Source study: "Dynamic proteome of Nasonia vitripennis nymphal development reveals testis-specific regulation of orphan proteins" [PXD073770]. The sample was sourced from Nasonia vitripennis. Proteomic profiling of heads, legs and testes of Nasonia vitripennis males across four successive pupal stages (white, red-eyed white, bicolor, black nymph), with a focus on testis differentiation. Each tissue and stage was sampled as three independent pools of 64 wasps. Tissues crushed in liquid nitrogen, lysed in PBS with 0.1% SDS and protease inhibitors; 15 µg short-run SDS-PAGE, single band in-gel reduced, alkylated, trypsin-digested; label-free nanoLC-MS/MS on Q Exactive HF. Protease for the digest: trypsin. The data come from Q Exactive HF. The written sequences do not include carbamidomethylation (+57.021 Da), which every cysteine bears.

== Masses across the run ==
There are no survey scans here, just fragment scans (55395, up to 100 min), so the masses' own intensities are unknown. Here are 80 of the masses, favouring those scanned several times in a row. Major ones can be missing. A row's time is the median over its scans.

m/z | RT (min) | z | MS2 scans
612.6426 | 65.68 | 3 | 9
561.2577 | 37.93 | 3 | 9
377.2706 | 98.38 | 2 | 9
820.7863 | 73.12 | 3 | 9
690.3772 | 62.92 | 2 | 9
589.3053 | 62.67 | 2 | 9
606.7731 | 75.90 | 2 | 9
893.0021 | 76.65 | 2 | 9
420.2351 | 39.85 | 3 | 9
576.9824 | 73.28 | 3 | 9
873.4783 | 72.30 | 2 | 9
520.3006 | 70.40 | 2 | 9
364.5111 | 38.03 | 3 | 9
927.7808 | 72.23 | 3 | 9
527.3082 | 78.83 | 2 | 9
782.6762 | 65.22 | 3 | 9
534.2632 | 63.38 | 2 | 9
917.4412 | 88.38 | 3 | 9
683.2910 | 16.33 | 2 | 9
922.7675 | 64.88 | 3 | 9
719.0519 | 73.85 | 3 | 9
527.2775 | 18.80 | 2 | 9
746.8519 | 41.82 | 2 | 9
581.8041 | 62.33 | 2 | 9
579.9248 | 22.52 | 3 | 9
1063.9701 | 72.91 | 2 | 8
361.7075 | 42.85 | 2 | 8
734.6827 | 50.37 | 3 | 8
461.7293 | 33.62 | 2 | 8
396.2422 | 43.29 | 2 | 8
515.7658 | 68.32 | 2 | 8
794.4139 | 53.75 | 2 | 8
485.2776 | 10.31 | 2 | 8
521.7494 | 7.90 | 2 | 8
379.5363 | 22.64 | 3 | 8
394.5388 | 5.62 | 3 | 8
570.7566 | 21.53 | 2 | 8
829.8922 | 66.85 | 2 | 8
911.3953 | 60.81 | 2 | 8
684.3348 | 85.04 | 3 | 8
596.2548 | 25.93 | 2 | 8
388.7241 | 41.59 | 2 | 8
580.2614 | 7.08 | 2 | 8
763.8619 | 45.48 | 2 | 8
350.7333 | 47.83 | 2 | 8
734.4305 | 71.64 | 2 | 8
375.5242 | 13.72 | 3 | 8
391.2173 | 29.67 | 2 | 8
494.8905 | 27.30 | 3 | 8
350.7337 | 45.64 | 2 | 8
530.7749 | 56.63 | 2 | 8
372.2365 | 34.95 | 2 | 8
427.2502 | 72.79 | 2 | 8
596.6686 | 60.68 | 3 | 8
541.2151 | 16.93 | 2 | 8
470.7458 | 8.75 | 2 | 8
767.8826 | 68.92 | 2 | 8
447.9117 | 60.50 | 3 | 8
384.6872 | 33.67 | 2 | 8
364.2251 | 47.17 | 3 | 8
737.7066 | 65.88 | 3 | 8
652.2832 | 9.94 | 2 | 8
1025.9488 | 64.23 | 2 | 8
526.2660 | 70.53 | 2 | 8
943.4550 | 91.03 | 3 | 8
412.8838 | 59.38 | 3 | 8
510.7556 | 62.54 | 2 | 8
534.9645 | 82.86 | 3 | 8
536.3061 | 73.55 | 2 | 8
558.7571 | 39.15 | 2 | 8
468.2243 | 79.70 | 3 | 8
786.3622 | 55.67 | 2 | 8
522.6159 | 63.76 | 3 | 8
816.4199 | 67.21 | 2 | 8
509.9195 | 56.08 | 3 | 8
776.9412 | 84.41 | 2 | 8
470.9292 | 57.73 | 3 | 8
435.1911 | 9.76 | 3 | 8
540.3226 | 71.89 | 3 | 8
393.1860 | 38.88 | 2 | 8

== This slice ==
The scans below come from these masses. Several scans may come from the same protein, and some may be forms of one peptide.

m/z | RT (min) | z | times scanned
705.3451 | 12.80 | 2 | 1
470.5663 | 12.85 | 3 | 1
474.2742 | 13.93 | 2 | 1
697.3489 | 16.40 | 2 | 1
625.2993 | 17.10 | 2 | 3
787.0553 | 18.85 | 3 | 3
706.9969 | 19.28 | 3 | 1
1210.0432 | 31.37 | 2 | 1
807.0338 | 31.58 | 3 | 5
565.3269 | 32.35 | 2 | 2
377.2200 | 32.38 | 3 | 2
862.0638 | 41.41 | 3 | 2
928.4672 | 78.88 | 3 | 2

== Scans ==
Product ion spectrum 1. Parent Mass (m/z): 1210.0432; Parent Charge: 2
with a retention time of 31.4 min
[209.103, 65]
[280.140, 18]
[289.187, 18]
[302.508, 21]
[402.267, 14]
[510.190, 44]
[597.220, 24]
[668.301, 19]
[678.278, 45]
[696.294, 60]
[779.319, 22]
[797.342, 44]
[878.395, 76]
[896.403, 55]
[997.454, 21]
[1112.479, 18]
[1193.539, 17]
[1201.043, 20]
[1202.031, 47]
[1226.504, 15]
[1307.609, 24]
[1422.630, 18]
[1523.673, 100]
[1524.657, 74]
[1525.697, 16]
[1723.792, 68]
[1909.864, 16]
Identified fragments: y(3) (289.187); y(4) (402.267); y(13) (1307.609); y(14) (1422.630); y(15) (1523.673); y(17) (1723.792); y(19) (1909.864); b(2) (209.103); b(3) (280.140); b(5) (510.190); b(6) (597.220); b(7) (696.294); b(8) (797.342); b(9) (896.403); b(10) (997.454); b(11) (1112.479); b(7)-H2O (678.278); b(8)-H2O (779.319); b(9)-H2O (878.395); a(7) (668.301); precursor-H2O²⁺ (1201.043)
First choice: AHADDSVTVTDNGNSSETSEIAAK (probable, 90%)
Source protein: Kinectin (A0A7M7LV56)

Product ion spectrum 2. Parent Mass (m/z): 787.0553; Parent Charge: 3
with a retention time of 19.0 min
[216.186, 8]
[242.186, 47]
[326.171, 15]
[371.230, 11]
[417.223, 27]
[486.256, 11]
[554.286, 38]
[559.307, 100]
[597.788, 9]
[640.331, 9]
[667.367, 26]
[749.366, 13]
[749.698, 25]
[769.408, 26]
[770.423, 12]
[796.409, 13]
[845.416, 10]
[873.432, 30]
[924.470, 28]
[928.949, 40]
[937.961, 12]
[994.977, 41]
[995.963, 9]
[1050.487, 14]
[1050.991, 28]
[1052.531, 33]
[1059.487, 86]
Identified fragments: y(3) (417.223); y(4) (554.286); y(5) (667.367); y(6) (796.409); y(7) (924.470); y(8) (1052.531); y(15)²⁺ (873.432); y(17)²⁺ (994.977); y(18)²⁺ (1059.487); y(19)³⁺ (749.366); b(2) (242.186); b(3) (371.230); b(4) (486.256); b(11)²⁺ (597.788); y(16)-NH3²⁺ (928.949); y(18)-H2O²⁺ (1050.487); y(18)-NH3²⁺ (1050.991); y(19)³⁺ isotope (749.698)
First choice: LKEDQGNSQGHLQQELHNQR (secure, 99%)
Source protein: Kinectin (A0A7M7LV56)

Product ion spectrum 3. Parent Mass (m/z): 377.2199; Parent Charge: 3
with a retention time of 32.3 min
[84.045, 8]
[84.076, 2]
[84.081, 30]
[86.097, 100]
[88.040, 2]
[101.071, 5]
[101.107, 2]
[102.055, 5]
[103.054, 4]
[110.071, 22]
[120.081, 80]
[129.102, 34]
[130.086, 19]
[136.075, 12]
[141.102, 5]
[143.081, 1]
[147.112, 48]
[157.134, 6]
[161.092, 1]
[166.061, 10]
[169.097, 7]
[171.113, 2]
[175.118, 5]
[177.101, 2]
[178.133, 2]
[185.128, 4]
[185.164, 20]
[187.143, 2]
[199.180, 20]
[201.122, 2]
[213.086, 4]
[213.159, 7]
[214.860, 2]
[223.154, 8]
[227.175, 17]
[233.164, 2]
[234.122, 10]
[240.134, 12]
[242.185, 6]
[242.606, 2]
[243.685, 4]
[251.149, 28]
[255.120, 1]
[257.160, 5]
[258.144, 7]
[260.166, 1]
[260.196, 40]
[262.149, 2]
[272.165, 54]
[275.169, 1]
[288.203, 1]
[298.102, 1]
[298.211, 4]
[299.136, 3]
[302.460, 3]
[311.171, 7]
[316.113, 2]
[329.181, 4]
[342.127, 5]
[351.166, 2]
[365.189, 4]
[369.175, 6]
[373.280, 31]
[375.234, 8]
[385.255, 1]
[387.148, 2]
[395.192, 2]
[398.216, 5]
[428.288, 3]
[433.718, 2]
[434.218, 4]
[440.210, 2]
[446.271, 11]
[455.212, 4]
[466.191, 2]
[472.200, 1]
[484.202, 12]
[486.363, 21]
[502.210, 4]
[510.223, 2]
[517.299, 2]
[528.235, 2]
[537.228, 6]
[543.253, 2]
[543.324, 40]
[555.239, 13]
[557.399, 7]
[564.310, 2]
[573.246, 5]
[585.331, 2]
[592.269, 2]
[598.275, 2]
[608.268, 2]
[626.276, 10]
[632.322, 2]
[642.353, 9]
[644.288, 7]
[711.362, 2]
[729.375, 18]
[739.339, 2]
Identified fragments: y(1) (147.112); y(2) (260.196); y(3) (373.280); y(3)²⁺ (187.143); y(4) (486.363); y(4)²⁺ (243.685); y(5) (557.399); b(2) (258.144); b(4) (502.210); b(5) (573.246); b(6) (644.288); y(1)-H2O (129.102); y(1)-NH3 (130.086); y(2)-H2O (242.185); b(2)-H2O (240.134); b(3)-H2O (369.175); b(4)-H2O (484.202); b(4)-H2O²⁺ (242.606); b(5)-H2O (555.239); b(6)-H2O (626.276); a(1) (102.055); EDA-H2O internal (298.102); AII internal (298.211); EDA internal (316.113); EDAA internal (387.148); imm. E-H2O (84.045); imm. K-NH3 (84.081); imm. L/I (86.097); imm. D (88.040); imm. K (101.107)
First choice: EKEDAAIILK (secure, 99%)
Source protein: Kinectin (A0A7M7LV56)

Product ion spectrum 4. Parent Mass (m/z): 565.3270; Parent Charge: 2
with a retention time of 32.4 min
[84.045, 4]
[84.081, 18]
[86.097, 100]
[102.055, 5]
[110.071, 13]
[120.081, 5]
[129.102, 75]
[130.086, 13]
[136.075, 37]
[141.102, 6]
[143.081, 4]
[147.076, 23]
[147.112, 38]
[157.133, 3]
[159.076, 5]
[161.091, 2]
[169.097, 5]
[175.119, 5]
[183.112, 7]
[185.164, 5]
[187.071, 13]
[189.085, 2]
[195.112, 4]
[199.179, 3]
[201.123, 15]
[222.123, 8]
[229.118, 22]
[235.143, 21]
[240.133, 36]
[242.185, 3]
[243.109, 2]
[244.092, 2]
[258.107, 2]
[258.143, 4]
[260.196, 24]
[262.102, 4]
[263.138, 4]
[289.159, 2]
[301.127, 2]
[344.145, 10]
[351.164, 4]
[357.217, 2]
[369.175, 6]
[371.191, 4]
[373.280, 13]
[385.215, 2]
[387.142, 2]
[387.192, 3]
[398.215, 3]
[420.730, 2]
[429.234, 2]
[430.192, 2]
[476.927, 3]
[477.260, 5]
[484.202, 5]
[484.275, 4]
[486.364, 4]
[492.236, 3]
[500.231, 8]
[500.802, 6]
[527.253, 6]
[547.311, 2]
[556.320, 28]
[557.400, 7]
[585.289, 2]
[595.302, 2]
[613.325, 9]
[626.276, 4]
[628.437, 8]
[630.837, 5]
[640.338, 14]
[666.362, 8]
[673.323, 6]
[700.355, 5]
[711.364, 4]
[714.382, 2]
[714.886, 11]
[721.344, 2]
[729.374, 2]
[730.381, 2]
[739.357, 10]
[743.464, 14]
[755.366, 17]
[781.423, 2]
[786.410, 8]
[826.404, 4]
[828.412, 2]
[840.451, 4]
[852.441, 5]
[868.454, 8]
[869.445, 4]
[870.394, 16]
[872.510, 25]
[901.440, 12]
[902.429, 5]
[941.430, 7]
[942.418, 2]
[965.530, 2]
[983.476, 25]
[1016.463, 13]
The same neutral mass as scan 3, in a different charge state and at about the same time. The peaks in common include that scan's b(2), y(1), y(2), y(3), y(4) and y(5).
Identified fragments: y(1) (147.112); y(2) (260.196); y(3) (373.280); y(4) (486.364); y(5) (557.400); y(6) (628.437); y(7) (743.464); y(8) (872.510); y(9)²⁺ (500.802); b(2) (258.143); y(1)-H2O (129.102); y(1)-NH3 (130.086); y(2)-H2O (242.185); b(2)-H2O (240.133); b(3)-H2O (369.175); b(4)-H2O (484.202); b(6)-H2O (626.276); b(7)-H2O (739.357); b(8)-H2O (852.441); b(9)-H2O (965.530); a(1) (102.055); precursor-H2O²⁺ (556.320); DAA internal (258.107); DAAI internal (371.191); imm. E-H2O (84.045); imm. K-NH3 (84.081); imm. L/I (86.097)
First choice: EKEDAAIILK (secure, 99%)
Source protein: Kinectin (A0A7M7LV56)

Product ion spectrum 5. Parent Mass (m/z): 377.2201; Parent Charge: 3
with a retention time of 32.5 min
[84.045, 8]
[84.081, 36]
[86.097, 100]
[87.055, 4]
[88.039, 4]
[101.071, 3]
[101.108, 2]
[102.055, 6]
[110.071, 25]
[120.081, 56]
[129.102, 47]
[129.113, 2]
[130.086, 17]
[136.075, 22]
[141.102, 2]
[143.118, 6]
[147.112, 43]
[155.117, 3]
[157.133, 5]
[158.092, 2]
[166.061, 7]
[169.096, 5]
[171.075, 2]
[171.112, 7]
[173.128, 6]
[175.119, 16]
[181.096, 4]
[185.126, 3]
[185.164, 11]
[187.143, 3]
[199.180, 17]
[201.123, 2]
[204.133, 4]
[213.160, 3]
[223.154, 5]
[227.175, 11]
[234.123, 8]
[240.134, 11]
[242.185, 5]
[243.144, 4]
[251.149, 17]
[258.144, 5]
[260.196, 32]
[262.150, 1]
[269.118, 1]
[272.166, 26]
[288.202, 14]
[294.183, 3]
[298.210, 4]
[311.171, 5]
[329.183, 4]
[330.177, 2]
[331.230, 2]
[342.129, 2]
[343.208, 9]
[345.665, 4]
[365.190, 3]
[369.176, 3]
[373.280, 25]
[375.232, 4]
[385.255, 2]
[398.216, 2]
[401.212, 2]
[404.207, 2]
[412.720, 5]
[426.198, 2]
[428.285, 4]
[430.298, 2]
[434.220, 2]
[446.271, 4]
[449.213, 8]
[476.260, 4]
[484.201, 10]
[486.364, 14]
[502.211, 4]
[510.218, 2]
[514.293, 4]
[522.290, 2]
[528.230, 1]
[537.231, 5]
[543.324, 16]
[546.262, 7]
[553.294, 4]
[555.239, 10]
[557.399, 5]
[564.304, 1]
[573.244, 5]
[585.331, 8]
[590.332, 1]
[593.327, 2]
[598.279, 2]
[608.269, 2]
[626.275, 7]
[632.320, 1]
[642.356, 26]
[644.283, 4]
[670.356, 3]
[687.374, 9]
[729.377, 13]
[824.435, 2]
Same precursor as scan 3 and at about the same time. The peaks in common include scan 3's b(5), b(6), y(1), y(2), y(3), y(3)²⁺, y(4) and y(5).
Identified fragments: y(1) (147.112); y(2) (260.196); y(3) (373.280); y(3)²⁺ (187.143); y(4) (486.364); y(5) (557.399); b(2) (258.144); b(4) (502.211); b(5) (573.244); b(6) (644.283); y(1)-H2O (129.102); y(1)-NH3 (130.086); y(2)-H2O (242.185); b(2)-H2O (240.134); b(3)-H2O (369.176); b(4)-H2O (484.201); b(5)-H2O (555.239); b(6)-H2O (626.275); a(1) (102.055); AII internal (298.210); imm. E-H2O (84.045); imm. K-NH3 (84.081); imm. L/I (86.097); imm. D (88.039); imm. K (101.108)
First choice: EKEDAAIILK (secure, 99%)
Source protein: Kinectin (A0A7M7LV56)

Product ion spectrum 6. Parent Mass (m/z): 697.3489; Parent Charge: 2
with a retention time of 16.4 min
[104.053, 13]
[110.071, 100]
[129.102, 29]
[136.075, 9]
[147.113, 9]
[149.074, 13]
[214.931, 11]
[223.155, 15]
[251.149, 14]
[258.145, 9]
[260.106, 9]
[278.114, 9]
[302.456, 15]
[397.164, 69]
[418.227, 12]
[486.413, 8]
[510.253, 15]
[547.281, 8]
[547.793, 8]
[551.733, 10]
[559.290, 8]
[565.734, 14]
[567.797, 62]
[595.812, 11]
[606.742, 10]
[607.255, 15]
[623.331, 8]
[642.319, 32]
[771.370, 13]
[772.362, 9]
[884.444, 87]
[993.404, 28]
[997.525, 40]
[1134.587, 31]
Identified fragments: y(1) (147.113); y(4) (418.227); y(6) (642.319); y(8) (884.444); y(9) (997.525); y(10) (1134.587); y(10)²⁺ (567.797); b(2) (260.106); b(3) (397.164); b(4) (510.253); b(5) (623.331); y(1)-H2O (129.102); y(2)-H2O (258.145); y(10)-NH3²⁺ (559.290); HI-CO internal (223.155); HI internal (251.149); imm. M (104.053); imm. H (110.071)
First choice: MQHILESHAAEK (secure, 99%)
Source protein: Kinectin (A0A7M7LV56)

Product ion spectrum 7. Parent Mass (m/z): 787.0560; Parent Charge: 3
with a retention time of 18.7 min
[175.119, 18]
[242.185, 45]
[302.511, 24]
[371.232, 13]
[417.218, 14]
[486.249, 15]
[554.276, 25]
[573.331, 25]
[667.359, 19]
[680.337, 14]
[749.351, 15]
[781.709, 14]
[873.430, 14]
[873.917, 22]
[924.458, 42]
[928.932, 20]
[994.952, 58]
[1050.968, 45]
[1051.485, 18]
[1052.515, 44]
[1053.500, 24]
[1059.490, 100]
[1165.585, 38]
The same precursor as scan 2 and at about the same time. The peaks in common include scan 2's y(3), y(4), y(5), y(7), y(8), y(15)²⁺, y(18)²⁺ and y(19)³⁺.
Identified fragments: y(1) (175.119); y(3) (417.218); y(4) (554.276); y(5) (667.359); y(7) (924.458); y(8) (1052.515); y(9) (1165.585); y(11)²⁺ (680.337); y(15)²⁺ (873.430); y(17)²⁺ (994.952); y(18)²⁺ (1059.490); y(19)³⁺ (749.351); b(2) (242.185); b(3) (371.232); b(4) (486.249); y(16)-NH3²⁺ (928.932); y(18)-NH3²⁺ (1050.968)
First choice: LKEDQGNSQGHLQQELHNQR (secure, 99%)
Source protein: Kinectin (A0A7M7LV56)

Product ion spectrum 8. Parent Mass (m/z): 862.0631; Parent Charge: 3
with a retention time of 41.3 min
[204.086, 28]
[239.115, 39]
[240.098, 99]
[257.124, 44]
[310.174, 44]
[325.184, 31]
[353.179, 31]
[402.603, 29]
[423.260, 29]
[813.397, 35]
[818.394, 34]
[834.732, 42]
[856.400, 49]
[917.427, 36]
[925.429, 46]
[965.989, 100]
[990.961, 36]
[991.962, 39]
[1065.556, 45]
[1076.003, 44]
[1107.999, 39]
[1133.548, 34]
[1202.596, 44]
Identified fragments: y(2) (310.174); y(3) (423.260); y(9) (1065.556); y(10) (1202.596); y(15)²⁺ (925.429); y(16)²⁺ (990.961); y(18)²⁺ (1107.999); b(2) (257.124); b(2)-H2O (239.115); b(2)-NH3 (240.098); b(3)-NH3 (353.179); precursor-NH3³⁺ (856.400)
First choice: QQLSM[Oxidation]MQEQVM[Dioxidation]HSDAQIQIYK (outside chance, 30%) / QQLSM[Oxidation]M[Dioxidation]QEQVMHSDAQIQIYK (outside chance, 5%)
The doubt is over which residue is modified.
Source protein: Kinectin (A0A7M7LV56), if the peptide is right

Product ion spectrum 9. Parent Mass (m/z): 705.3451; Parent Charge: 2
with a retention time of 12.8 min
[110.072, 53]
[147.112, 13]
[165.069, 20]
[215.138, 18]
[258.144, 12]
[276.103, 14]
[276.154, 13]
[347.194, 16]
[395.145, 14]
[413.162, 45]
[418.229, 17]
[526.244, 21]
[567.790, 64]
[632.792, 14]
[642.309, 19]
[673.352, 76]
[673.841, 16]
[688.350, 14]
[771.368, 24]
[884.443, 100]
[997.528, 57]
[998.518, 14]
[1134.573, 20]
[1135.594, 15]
Compared with scan 6, this peptide measures about 15.99 Da heavier. The peaks in common include scan 6's y(1), y(4), y(6), y(8), y(9), y(10) and y(10)²⁺. Moved by the same mass: that scan's b(2) to 276.103, b(3) to 413.162, b(4) to 526.244.
Identified fragments: y(1) (147.112); y(2) (276.154); y(3) (347.194); y(4) (418.229); y(6) (642.309); y(7) (771.368); y(8) (884.443); y(9) (997.528); y(10) (1134.573); y(10)²⁺ (567.790); b(2) (276.103); b(3) (413.162); b(4) (526.244); y(2)-H2O (258.144); b(3)-H2O (395.145); imm. H (110.072)
First choice: M[Oxidation]QHILESHAAEK (secure, 99%)
Source protein: Kinectin (A0A7M7LV56)

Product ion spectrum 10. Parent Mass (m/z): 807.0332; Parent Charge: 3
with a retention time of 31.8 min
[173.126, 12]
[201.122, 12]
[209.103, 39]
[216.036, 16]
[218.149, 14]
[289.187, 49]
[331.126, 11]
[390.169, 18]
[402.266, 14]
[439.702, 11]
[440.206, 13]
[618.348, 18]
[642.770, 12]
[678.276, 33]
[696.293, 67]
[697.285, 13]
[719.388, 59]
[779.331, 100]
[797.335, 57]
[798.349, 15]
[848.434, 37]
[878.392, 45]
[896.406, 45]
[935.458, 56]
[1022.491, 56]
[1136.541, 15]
The same neutral mass as scan 1, in a different charge state and at about the same time. Recurring here: that scan's b(2), b(7), b(8), b(9), y(3) and y(4).
Identified fragments: y(2) (218.149); y(3) (289.187); y(4) (402.266); y(6) (618.348); y(7) (719.388); y(8) (848.434); y(9) (935.458); y(10) (1022.491); y(11) (1136.541); b(2) (209.103); b(7) (696.293); b(8) (797.335); b(9) (896.406); y(2)-NH3 (201.122); b(7)-H2O (678.276); b(8)-H2O (779.331); b(8)-H2O²⁺ (390.169); b(9)-H2O (878.392); b(9)-H2O²⁺ (439.702); TDN internal (331.126)
First choice: AHADDSVTVTDNGNSSETSEIAAK (secure, 99%)
Source protein: Kinectin (A0A7M7LV56)

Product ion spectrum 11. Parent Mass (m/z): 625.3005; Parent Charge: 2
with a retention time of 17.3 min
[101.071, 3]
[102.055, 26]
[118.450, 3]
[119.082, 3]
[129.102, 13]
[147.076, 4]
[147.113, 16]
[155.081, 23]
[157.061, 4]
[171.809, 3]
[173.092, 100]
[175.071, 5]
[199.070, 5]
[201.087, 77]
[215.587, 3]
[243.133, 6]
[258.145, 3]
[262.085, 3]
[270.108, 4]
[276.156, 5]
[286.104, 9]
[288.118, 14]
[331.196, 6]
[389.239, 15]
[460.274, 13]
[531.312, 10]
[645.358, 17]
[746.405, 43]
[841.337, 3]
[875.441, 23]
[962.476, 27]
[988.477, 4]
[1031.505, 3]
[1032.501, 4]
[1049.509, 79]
Identified fragments: y(1) (147.113); y(2) (276.156); y(3) (389.239); y(4) (460.274); y(5) (531.312); y(6) (645.358); y(7) (746.405); y(8) (875.441); y(9) (962.476); y(10) (1049.509); b(2) (201.087); b(3) (288.118); y(1)-H2O (129.102); y(2)-H2O (258.145); y(10)-H2O (1031.505); b(3)-H2O (270.108); a(2) (173.092); SS-CO internal (147.076); SS-H2O internal (157.061); SS internal (175.071); LE internal (243.133); imm. E (102.055); y(10)-H2O isotope (1032.501)
First choice: AESSETNAALEK (secure, 99%)
Source protein: Kinectin (A0A7M7LV56)

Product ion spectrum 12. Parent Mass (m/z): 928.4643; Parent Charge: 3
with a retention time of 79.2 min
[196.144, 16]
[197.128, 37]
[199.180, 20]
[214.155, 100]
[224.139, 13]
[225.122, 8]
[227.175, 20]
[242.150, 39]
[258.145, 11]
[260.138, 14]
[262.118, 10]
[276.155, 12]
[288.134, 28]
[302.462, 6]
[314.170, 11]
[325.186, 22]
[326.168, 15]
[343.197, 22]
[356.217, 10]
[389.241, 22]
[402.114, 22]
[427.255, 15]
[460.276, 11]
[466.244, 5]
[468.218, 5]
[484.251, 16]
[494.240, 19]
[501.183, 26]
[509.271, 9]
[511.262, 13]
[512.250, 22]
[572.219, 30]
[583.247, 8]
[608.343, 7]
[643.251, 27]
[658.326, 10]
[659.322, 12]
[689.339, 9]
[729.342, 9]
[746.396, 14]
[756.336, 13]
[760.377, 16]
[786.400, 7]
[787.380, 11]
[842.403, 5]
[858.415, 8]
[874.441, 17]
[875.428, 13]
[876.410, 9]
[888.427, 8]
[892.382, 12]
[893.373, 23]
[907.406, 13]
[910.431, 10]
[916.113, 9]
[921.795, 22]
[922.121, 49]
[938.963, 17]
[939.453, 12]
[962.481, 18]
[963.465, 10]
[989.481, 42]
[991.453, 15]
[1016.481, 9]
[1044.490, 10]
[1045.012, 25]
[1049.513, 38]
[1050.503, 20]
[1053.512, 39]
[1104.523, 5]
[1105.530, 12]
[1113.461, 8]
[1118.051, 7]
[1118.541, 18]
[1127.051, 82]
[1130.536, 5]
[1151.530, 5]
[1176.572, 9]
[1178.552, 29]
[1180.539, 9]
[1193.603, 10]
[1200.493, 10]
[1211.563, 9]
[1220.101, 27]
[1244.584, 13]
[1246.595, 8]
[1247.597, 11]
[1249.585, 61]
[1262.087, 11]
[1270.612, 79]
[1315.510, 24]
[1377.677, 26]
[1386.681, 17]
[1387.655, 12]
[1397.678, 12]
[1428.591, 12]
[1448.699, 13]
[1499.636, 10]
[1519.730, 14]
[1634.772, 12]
Identified fragments: y(2) (276.155); y(3) (389.241); y(4) (460.276); y(7) (746.396); y(9) (962.481); y(10) (1049.513); y(11) (1178.552); y(12) (1249.585); y(13) (1377.677); y(13)²⁺ (689.339); y(14) (1448.699); y(15) (1519.730); y(15)²⁺ (760.377); y(16) (1634.772); y(17)²⁺ (874.441); y(18)²⁺ (938.963); y(19)²⁺ (989.481); y(20)²⁺ (1053.512); y(21)²⁺ (1127.051); y(22)²⁺ (1220.101); y(23)²⁺ (1270.612); b(2) (242.150); b(3) (343.197); b(16)²⁺ (910.431); y(2)-H2O (258.145); y(8)-NH3 (858.415); y(20)-H2O²⁺ (1044.490); y(20)-NH3²⁺ (1045.012); y(21)-H2O²⁺ (1118.051); y(21)-NH3²⁺ (1118.541); y(22)-NH3²⁺ (1211.563); y(23)-NH3²⁺ (1262.087); b(2)-H2O (224.139); b(2)-NH3 (225.122); b(3)-H2O (325.186); b(3)-NH3 (326.168); b(4)-H2O (511.262); b(4)-NH3 (512.250); b(5)-H2O (658.326); b(5)-NH3 (659.322); b(6)-H2O (786.400); b(6)-NH3 (787.380); b(7)-NH3 (888.427); b(8)-H2O (1016.481); b(9)-NH3 (1130.536); b(10)-H2O (1244.584); b(12)-H2O (1386.681); b(12)-NH3 (1387.655); a(2) (214.155); precursor-H2O³⁺ (921.795); precursor-NH3³⁺ (922.121); TW-CO internal (260.138); TW internal (288.134); ALE internal (314.170)
First choice: QITWFQTELDAAKAESSETNAALEK via the M+2 peak (secure, 99%)
Source protein: Kinectin (A0A7M7LV56)

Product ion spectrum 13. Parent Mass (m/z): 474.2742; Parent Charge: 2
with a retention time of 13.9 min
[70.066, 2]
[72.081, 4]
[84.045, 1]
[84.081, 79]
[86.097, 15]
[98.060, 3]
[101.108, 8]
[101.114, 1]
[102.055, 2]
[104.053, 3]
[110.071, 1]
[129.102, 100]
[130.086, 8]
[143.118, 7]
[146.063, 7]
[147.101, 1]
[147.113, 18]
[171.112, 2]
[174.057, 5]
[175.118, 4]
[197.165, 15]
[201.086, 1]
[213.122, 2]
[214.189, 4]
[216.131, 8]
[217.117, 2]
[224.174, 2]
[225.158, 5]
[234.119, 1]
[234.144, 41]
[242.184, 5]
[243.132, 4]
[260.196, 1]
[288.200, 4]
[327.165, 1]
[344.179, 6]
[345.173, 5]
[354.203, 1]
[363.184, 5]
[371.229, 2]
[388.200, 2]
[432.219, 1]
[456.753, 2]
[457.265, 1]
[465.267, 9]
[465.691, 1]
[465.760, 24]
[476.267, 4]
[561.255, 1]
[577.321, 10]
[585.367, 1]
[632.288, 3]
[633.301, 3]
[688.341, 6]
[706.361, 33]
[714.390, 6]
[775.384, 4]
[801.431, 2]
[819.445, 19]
Identified fragments: y(1) (147.113); y(2) (234.144); y(3) (363.184); y(4) (476.267); y(5) (577.321); y(6) (706.361); y(7) (819.445); b(2) (242.184); b(3) (371.229); b(5) (585.367); b(6) (714.390); b(7) (801.431); y(1)-H2O (129.102); y(1)-NH3 (130.086); y(2)-H2O (216.131); y(2)-NH3 (217.117); y(3)-H2O (345.173); y(6)-H2O (688.341); b(2)-H2O (224.174); b(2)-NH3 (225.158); b(3)-NH3 (354.203); a(1) (101.108); a(2) (214.189); precursor-H2O²⁺ (465.267); precursor-NH3²⁺ (465.760); IE internal (243.132); IET internal (344.179); IETL internal (457.265); imm. E-H2O (84.045); imm. K-NH3 (84.081); imm. L/I (86.097); imm. E (102.055)
First choice: KIETLESK (secure, 99%)
Source protein: Kinectin (A0A7M7LV56)

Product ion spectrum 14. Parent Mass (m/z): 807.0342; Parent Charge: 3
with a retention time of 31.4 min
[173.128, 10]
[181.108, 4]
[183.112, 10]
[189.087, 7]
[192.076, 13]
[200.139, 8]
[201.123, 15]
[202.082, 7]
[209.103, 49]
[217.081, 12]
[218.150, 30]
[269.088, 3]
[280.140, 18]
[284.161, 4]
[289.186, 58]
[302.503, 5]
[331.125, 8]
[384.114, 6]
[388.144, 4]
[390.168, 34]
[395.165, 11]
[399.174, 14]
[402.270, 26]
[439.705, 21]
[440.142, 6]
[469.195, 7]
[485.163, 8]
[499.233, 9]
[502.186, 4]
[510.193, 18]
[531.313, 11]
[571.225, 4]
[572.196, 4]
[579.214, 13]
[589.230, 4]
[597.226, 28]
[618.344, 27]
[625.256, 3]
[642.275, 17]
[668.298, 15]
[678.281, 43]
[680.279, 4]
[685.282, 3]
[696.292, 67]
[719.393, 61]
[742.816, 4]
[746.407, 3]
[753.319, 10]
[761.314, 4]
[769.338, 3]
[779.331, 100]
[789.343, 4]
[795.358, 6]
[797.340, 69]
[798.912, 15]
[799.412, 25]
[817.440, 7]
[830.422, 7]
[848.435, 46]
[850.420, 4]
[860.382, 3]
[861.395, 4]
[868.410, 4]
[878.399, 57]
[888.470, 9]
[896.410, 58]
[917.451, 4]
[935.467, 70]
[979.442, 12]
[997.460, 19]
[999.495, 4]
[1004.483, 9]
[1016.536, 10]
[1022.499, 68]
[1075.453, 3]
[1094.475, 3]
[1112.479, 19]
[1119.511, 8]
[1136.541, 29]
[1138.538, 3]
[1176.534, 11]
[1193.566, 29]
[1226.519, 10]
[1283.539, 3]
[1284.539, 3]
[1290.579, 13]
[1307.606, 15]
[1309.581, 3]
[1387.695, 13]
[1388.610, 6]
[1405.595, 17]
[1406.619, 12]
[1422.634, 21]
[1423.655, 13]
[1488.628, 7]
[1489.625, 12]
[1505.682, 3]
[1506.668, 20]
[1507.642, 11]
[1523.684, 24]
Same precursor as scan 10 and at about the same time. The peaks in common include scan 10's y(3), y(4), y(6), y(7), y(8), y(9), y(10) and y(11).
Identified fragments: y(2) (218.150); y(3) (289.186); y(4) (402.270); y(5) (531.313); y(6) (618.344); y(7) (719.393); y(8) (848.435); y(9) (935.467); y(10) (1022.499); y(11) (1136.541); y(12) (1193.566); y(13) (1307.606); y(14) (1422.634); y(15) (1523.684); b(2) (209.103); b(3) (280.140); b(4) (395.165); b(5) (510.193); b(6) (597.226); b(7) (696.292); b(8) (797.340); b(8)²⁺ (399.174); b(9) (896.410); b(10) (997.460); b(10)²⁺ (499.233); b(11) (1112.479); b(12) (1226.519); b(13) (1283.539); b(13)²⁺ (642.275); b(15)²⁺ (742.816); y(2)-H2O (200.139); y(2)-NH3 (201.123); y(8)-H2O (830.422); y(9)-H2O (917.451); y(10)-H2O (1004.483); y(11)-NH3 (1119.511); y(12)-NH3 (1176.534); y(13)-NH3 (1290.579); y(14)-NH3 (1405.595); y(15)-H2O (1505.682); b(6)-H2O (579.214); b(7)-H2O (678.281); b(8)-H2O (779.331); b(8)-H2O²⁺ (390.168); b(9)-H2O (878.399); b(9)-H2O²⁺ (439.705); b(10)-H2O (979.442); b(11)-H2O (1094.475); a(2) (181.108); a(7) (668.298); a(9) (868.410); TS internal (189.087); NS internal (202.082); TD internal (217.081); TDN internal (331.125); TDNG internal (388.144); b(13) isotope (1284.539)
First choice: AHADDSVTVTDNGNSSETSEIAAK (secure, 99%)
Source protein: Kinectin (A0A7M7LV56)

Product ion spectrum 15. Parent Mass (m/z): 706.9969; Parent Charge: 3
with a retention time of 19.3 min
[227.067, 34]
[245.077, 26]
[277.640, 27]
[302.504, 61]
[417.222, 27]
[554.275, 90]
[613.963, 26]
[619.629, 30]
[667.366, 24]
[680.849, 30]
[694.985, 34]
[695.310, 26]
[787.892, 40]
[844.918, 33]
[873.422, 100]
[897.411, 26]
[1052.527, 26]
Identified fragments: y(3) (417.222); y(4) (554.275); y(4)²⁺ (277.640); y(5) (667.366); y(8) (1052.527); y(13)²⁺ (787.892); y(14)²⁺ (844.918); y(15)²⁺ (873.422); b(2) (245.077); b(2)-H2O (227.067)
First choice: EDQGNSQGHLQQELHNQR via the M+1 peak (probable, 90%)
Source protein: Kinectin (A0A7M7LV56)

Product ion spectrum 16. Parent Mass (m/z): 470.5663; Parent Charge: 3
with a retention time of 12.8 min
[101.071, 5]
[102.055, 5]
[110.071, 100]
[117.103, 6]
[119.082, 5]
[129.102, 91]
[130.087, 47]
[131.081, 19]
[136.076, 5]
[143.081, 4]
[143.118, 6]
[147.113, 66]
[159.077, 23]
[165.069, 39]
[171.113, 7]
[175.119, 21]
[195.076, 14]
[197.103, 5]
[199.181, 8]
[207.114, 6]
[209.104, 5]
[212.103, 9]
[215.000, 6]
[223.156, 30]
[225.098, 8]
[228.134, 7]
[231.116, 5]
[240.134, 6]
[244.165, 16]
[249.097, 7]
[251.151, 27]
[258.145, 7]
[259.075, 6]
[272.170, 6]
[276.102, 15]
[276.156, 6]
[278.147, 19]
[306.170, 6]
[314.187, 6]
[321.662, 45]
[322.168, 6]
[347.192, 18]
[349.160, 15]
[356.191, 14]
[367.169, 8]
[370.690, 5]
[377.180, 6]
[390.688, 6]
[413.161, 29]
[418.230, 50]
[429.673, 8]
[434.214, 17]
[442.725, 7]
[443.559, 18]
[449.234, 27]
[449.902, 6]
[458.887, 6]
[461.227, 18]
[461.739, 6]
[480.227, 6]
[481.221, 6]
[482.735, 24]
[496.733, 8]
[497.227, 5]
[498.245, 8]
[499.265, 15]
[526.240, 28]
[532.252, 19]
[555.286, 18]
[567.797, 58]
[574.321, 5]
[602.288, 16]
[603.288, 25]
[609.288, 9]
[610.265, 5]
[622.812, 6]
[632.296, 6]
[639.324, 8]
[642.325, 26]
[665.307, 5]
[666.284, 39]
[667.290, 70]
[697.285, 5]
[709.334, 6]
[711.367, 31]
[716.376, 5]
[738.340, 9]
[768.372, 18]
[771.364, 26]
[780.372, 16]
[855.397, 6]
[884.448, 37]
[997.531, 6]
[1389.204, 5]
The same neutral mass as scan 9, at another charge and at about the same time. Shared peaks include that scan's y(1), y(2), y(3), y(4), y(7), y(8), y(9) and y(10)²⁺.
Identified fragments: y(1) (147.113); y(2) (276.156); y(3) (347.192); y(4) (418.230); y(5) (555.286); y(5)²⁺ (278.147); y(6) (642.325); y(6)²⁺ (321.662); y(7) (771.364); y(8) (884.448); y(8)²⁺ (442.725); y(9) (997.531); y(9)²⁺ (499.265); y(10)²⁺ (567.797); b(2) (276.102); b(3) (413.161); b(4) (526.240); b(5) (639.324); b(6) (768.372); b(7) (855.397); b(8)²⁺ (496.733); b(9)²⁺ (532.252); b(11)²⁺ (632.296); y(1)-H2O (129.102); y(1)-NH3 (130.087); y(2)-H2O (258.145); y(7)-H2O²⁺ (377.180); y(8)-NH3²⁺ (434.214); y(11)-H2O²⁺ (622.812); b(2)-CH4SO (212.103); b(2)-NH3 (259.075); b(3)-CH4SO (349.160); a(4) (498.245); precursor-CH4SO³⁺ (449.234); AA internal (143.081); SH-CO internal (197.103); HA internal (209.104); HI-CO internal (223.156); SH internal (225.098); HI internal (251.151); SHAA internal (367.169); imm. Q (101.071); imm. E (102.055); imm. H (110.071)
First choice: M[Oxidation]QHILESHAAEK (secure, 99%)
Source protein: Kinectin (A0A7M7LV56)

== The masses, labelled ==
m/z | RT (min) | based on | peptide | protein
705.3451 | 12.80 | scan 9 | M[Oxidation]QHILESHAAEK | Kinectin (A0A7M7LV56)
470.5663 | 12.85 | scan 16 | M[Oxidation]QHILESHAAEK | Kinectin (A0A7M7LV56)
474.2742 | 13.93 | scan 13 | KIETLESK | Kinectin (A0A7M7LV56)
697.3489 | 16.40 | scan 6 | MQHILESHAAEK | Kinectin (A0A7M7LV56)
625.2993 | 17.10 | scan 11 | AESSETNAALEK | Kinectin (A0A7M7LV56)
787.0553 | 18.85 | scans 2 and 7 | LKEDQGNSQGHLQQELHNQR | Kinectin (A0A7M7LV56)
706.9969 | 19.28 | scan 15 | EDQGNSQGHLQQELHNQR via the M+1 peak | Kinectin (A0A7M7LV56)
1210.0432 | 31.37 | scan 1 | AHADDSVTVTDNGNSSETSEIAAK | Kinectin (A0A7M7LV56)
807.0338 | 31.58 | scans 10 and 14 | AHADDSVTVTDNGNSSETSEIAAK | Kinectin (A0A7M7LV56)
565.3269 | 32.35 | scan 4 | EKEDAAIILK | Kinectin (A0A7M7LV56)
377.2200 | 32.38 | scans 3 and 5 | EKEDAAIILK | Kinectin (A0A7M7LV56)
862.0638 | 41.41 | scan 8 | QQLSM[Oxidation]MQEQVM[Dioxidation]HSDAQIQIYK (only a guess) | Kinectin (A0A7M7LV56), if the peptide is right
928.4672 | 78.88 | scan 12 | QITWFQTELDAAKAESSETNAALEK via the M+2 peak | Kinectin (A0A7M7LV56)

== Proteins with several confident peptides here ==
- Scans 1, 2, 3, 4, 5, 6, 7, 9, 10, 11, 12, 13, 14, 15 and 16: 8 peptides of Kinectin (A0A7M7LV56). These scans cover residues 394-405, 411-448, 566-590 and 598-621 of its 1233 residues. Scan 8 may belong here too.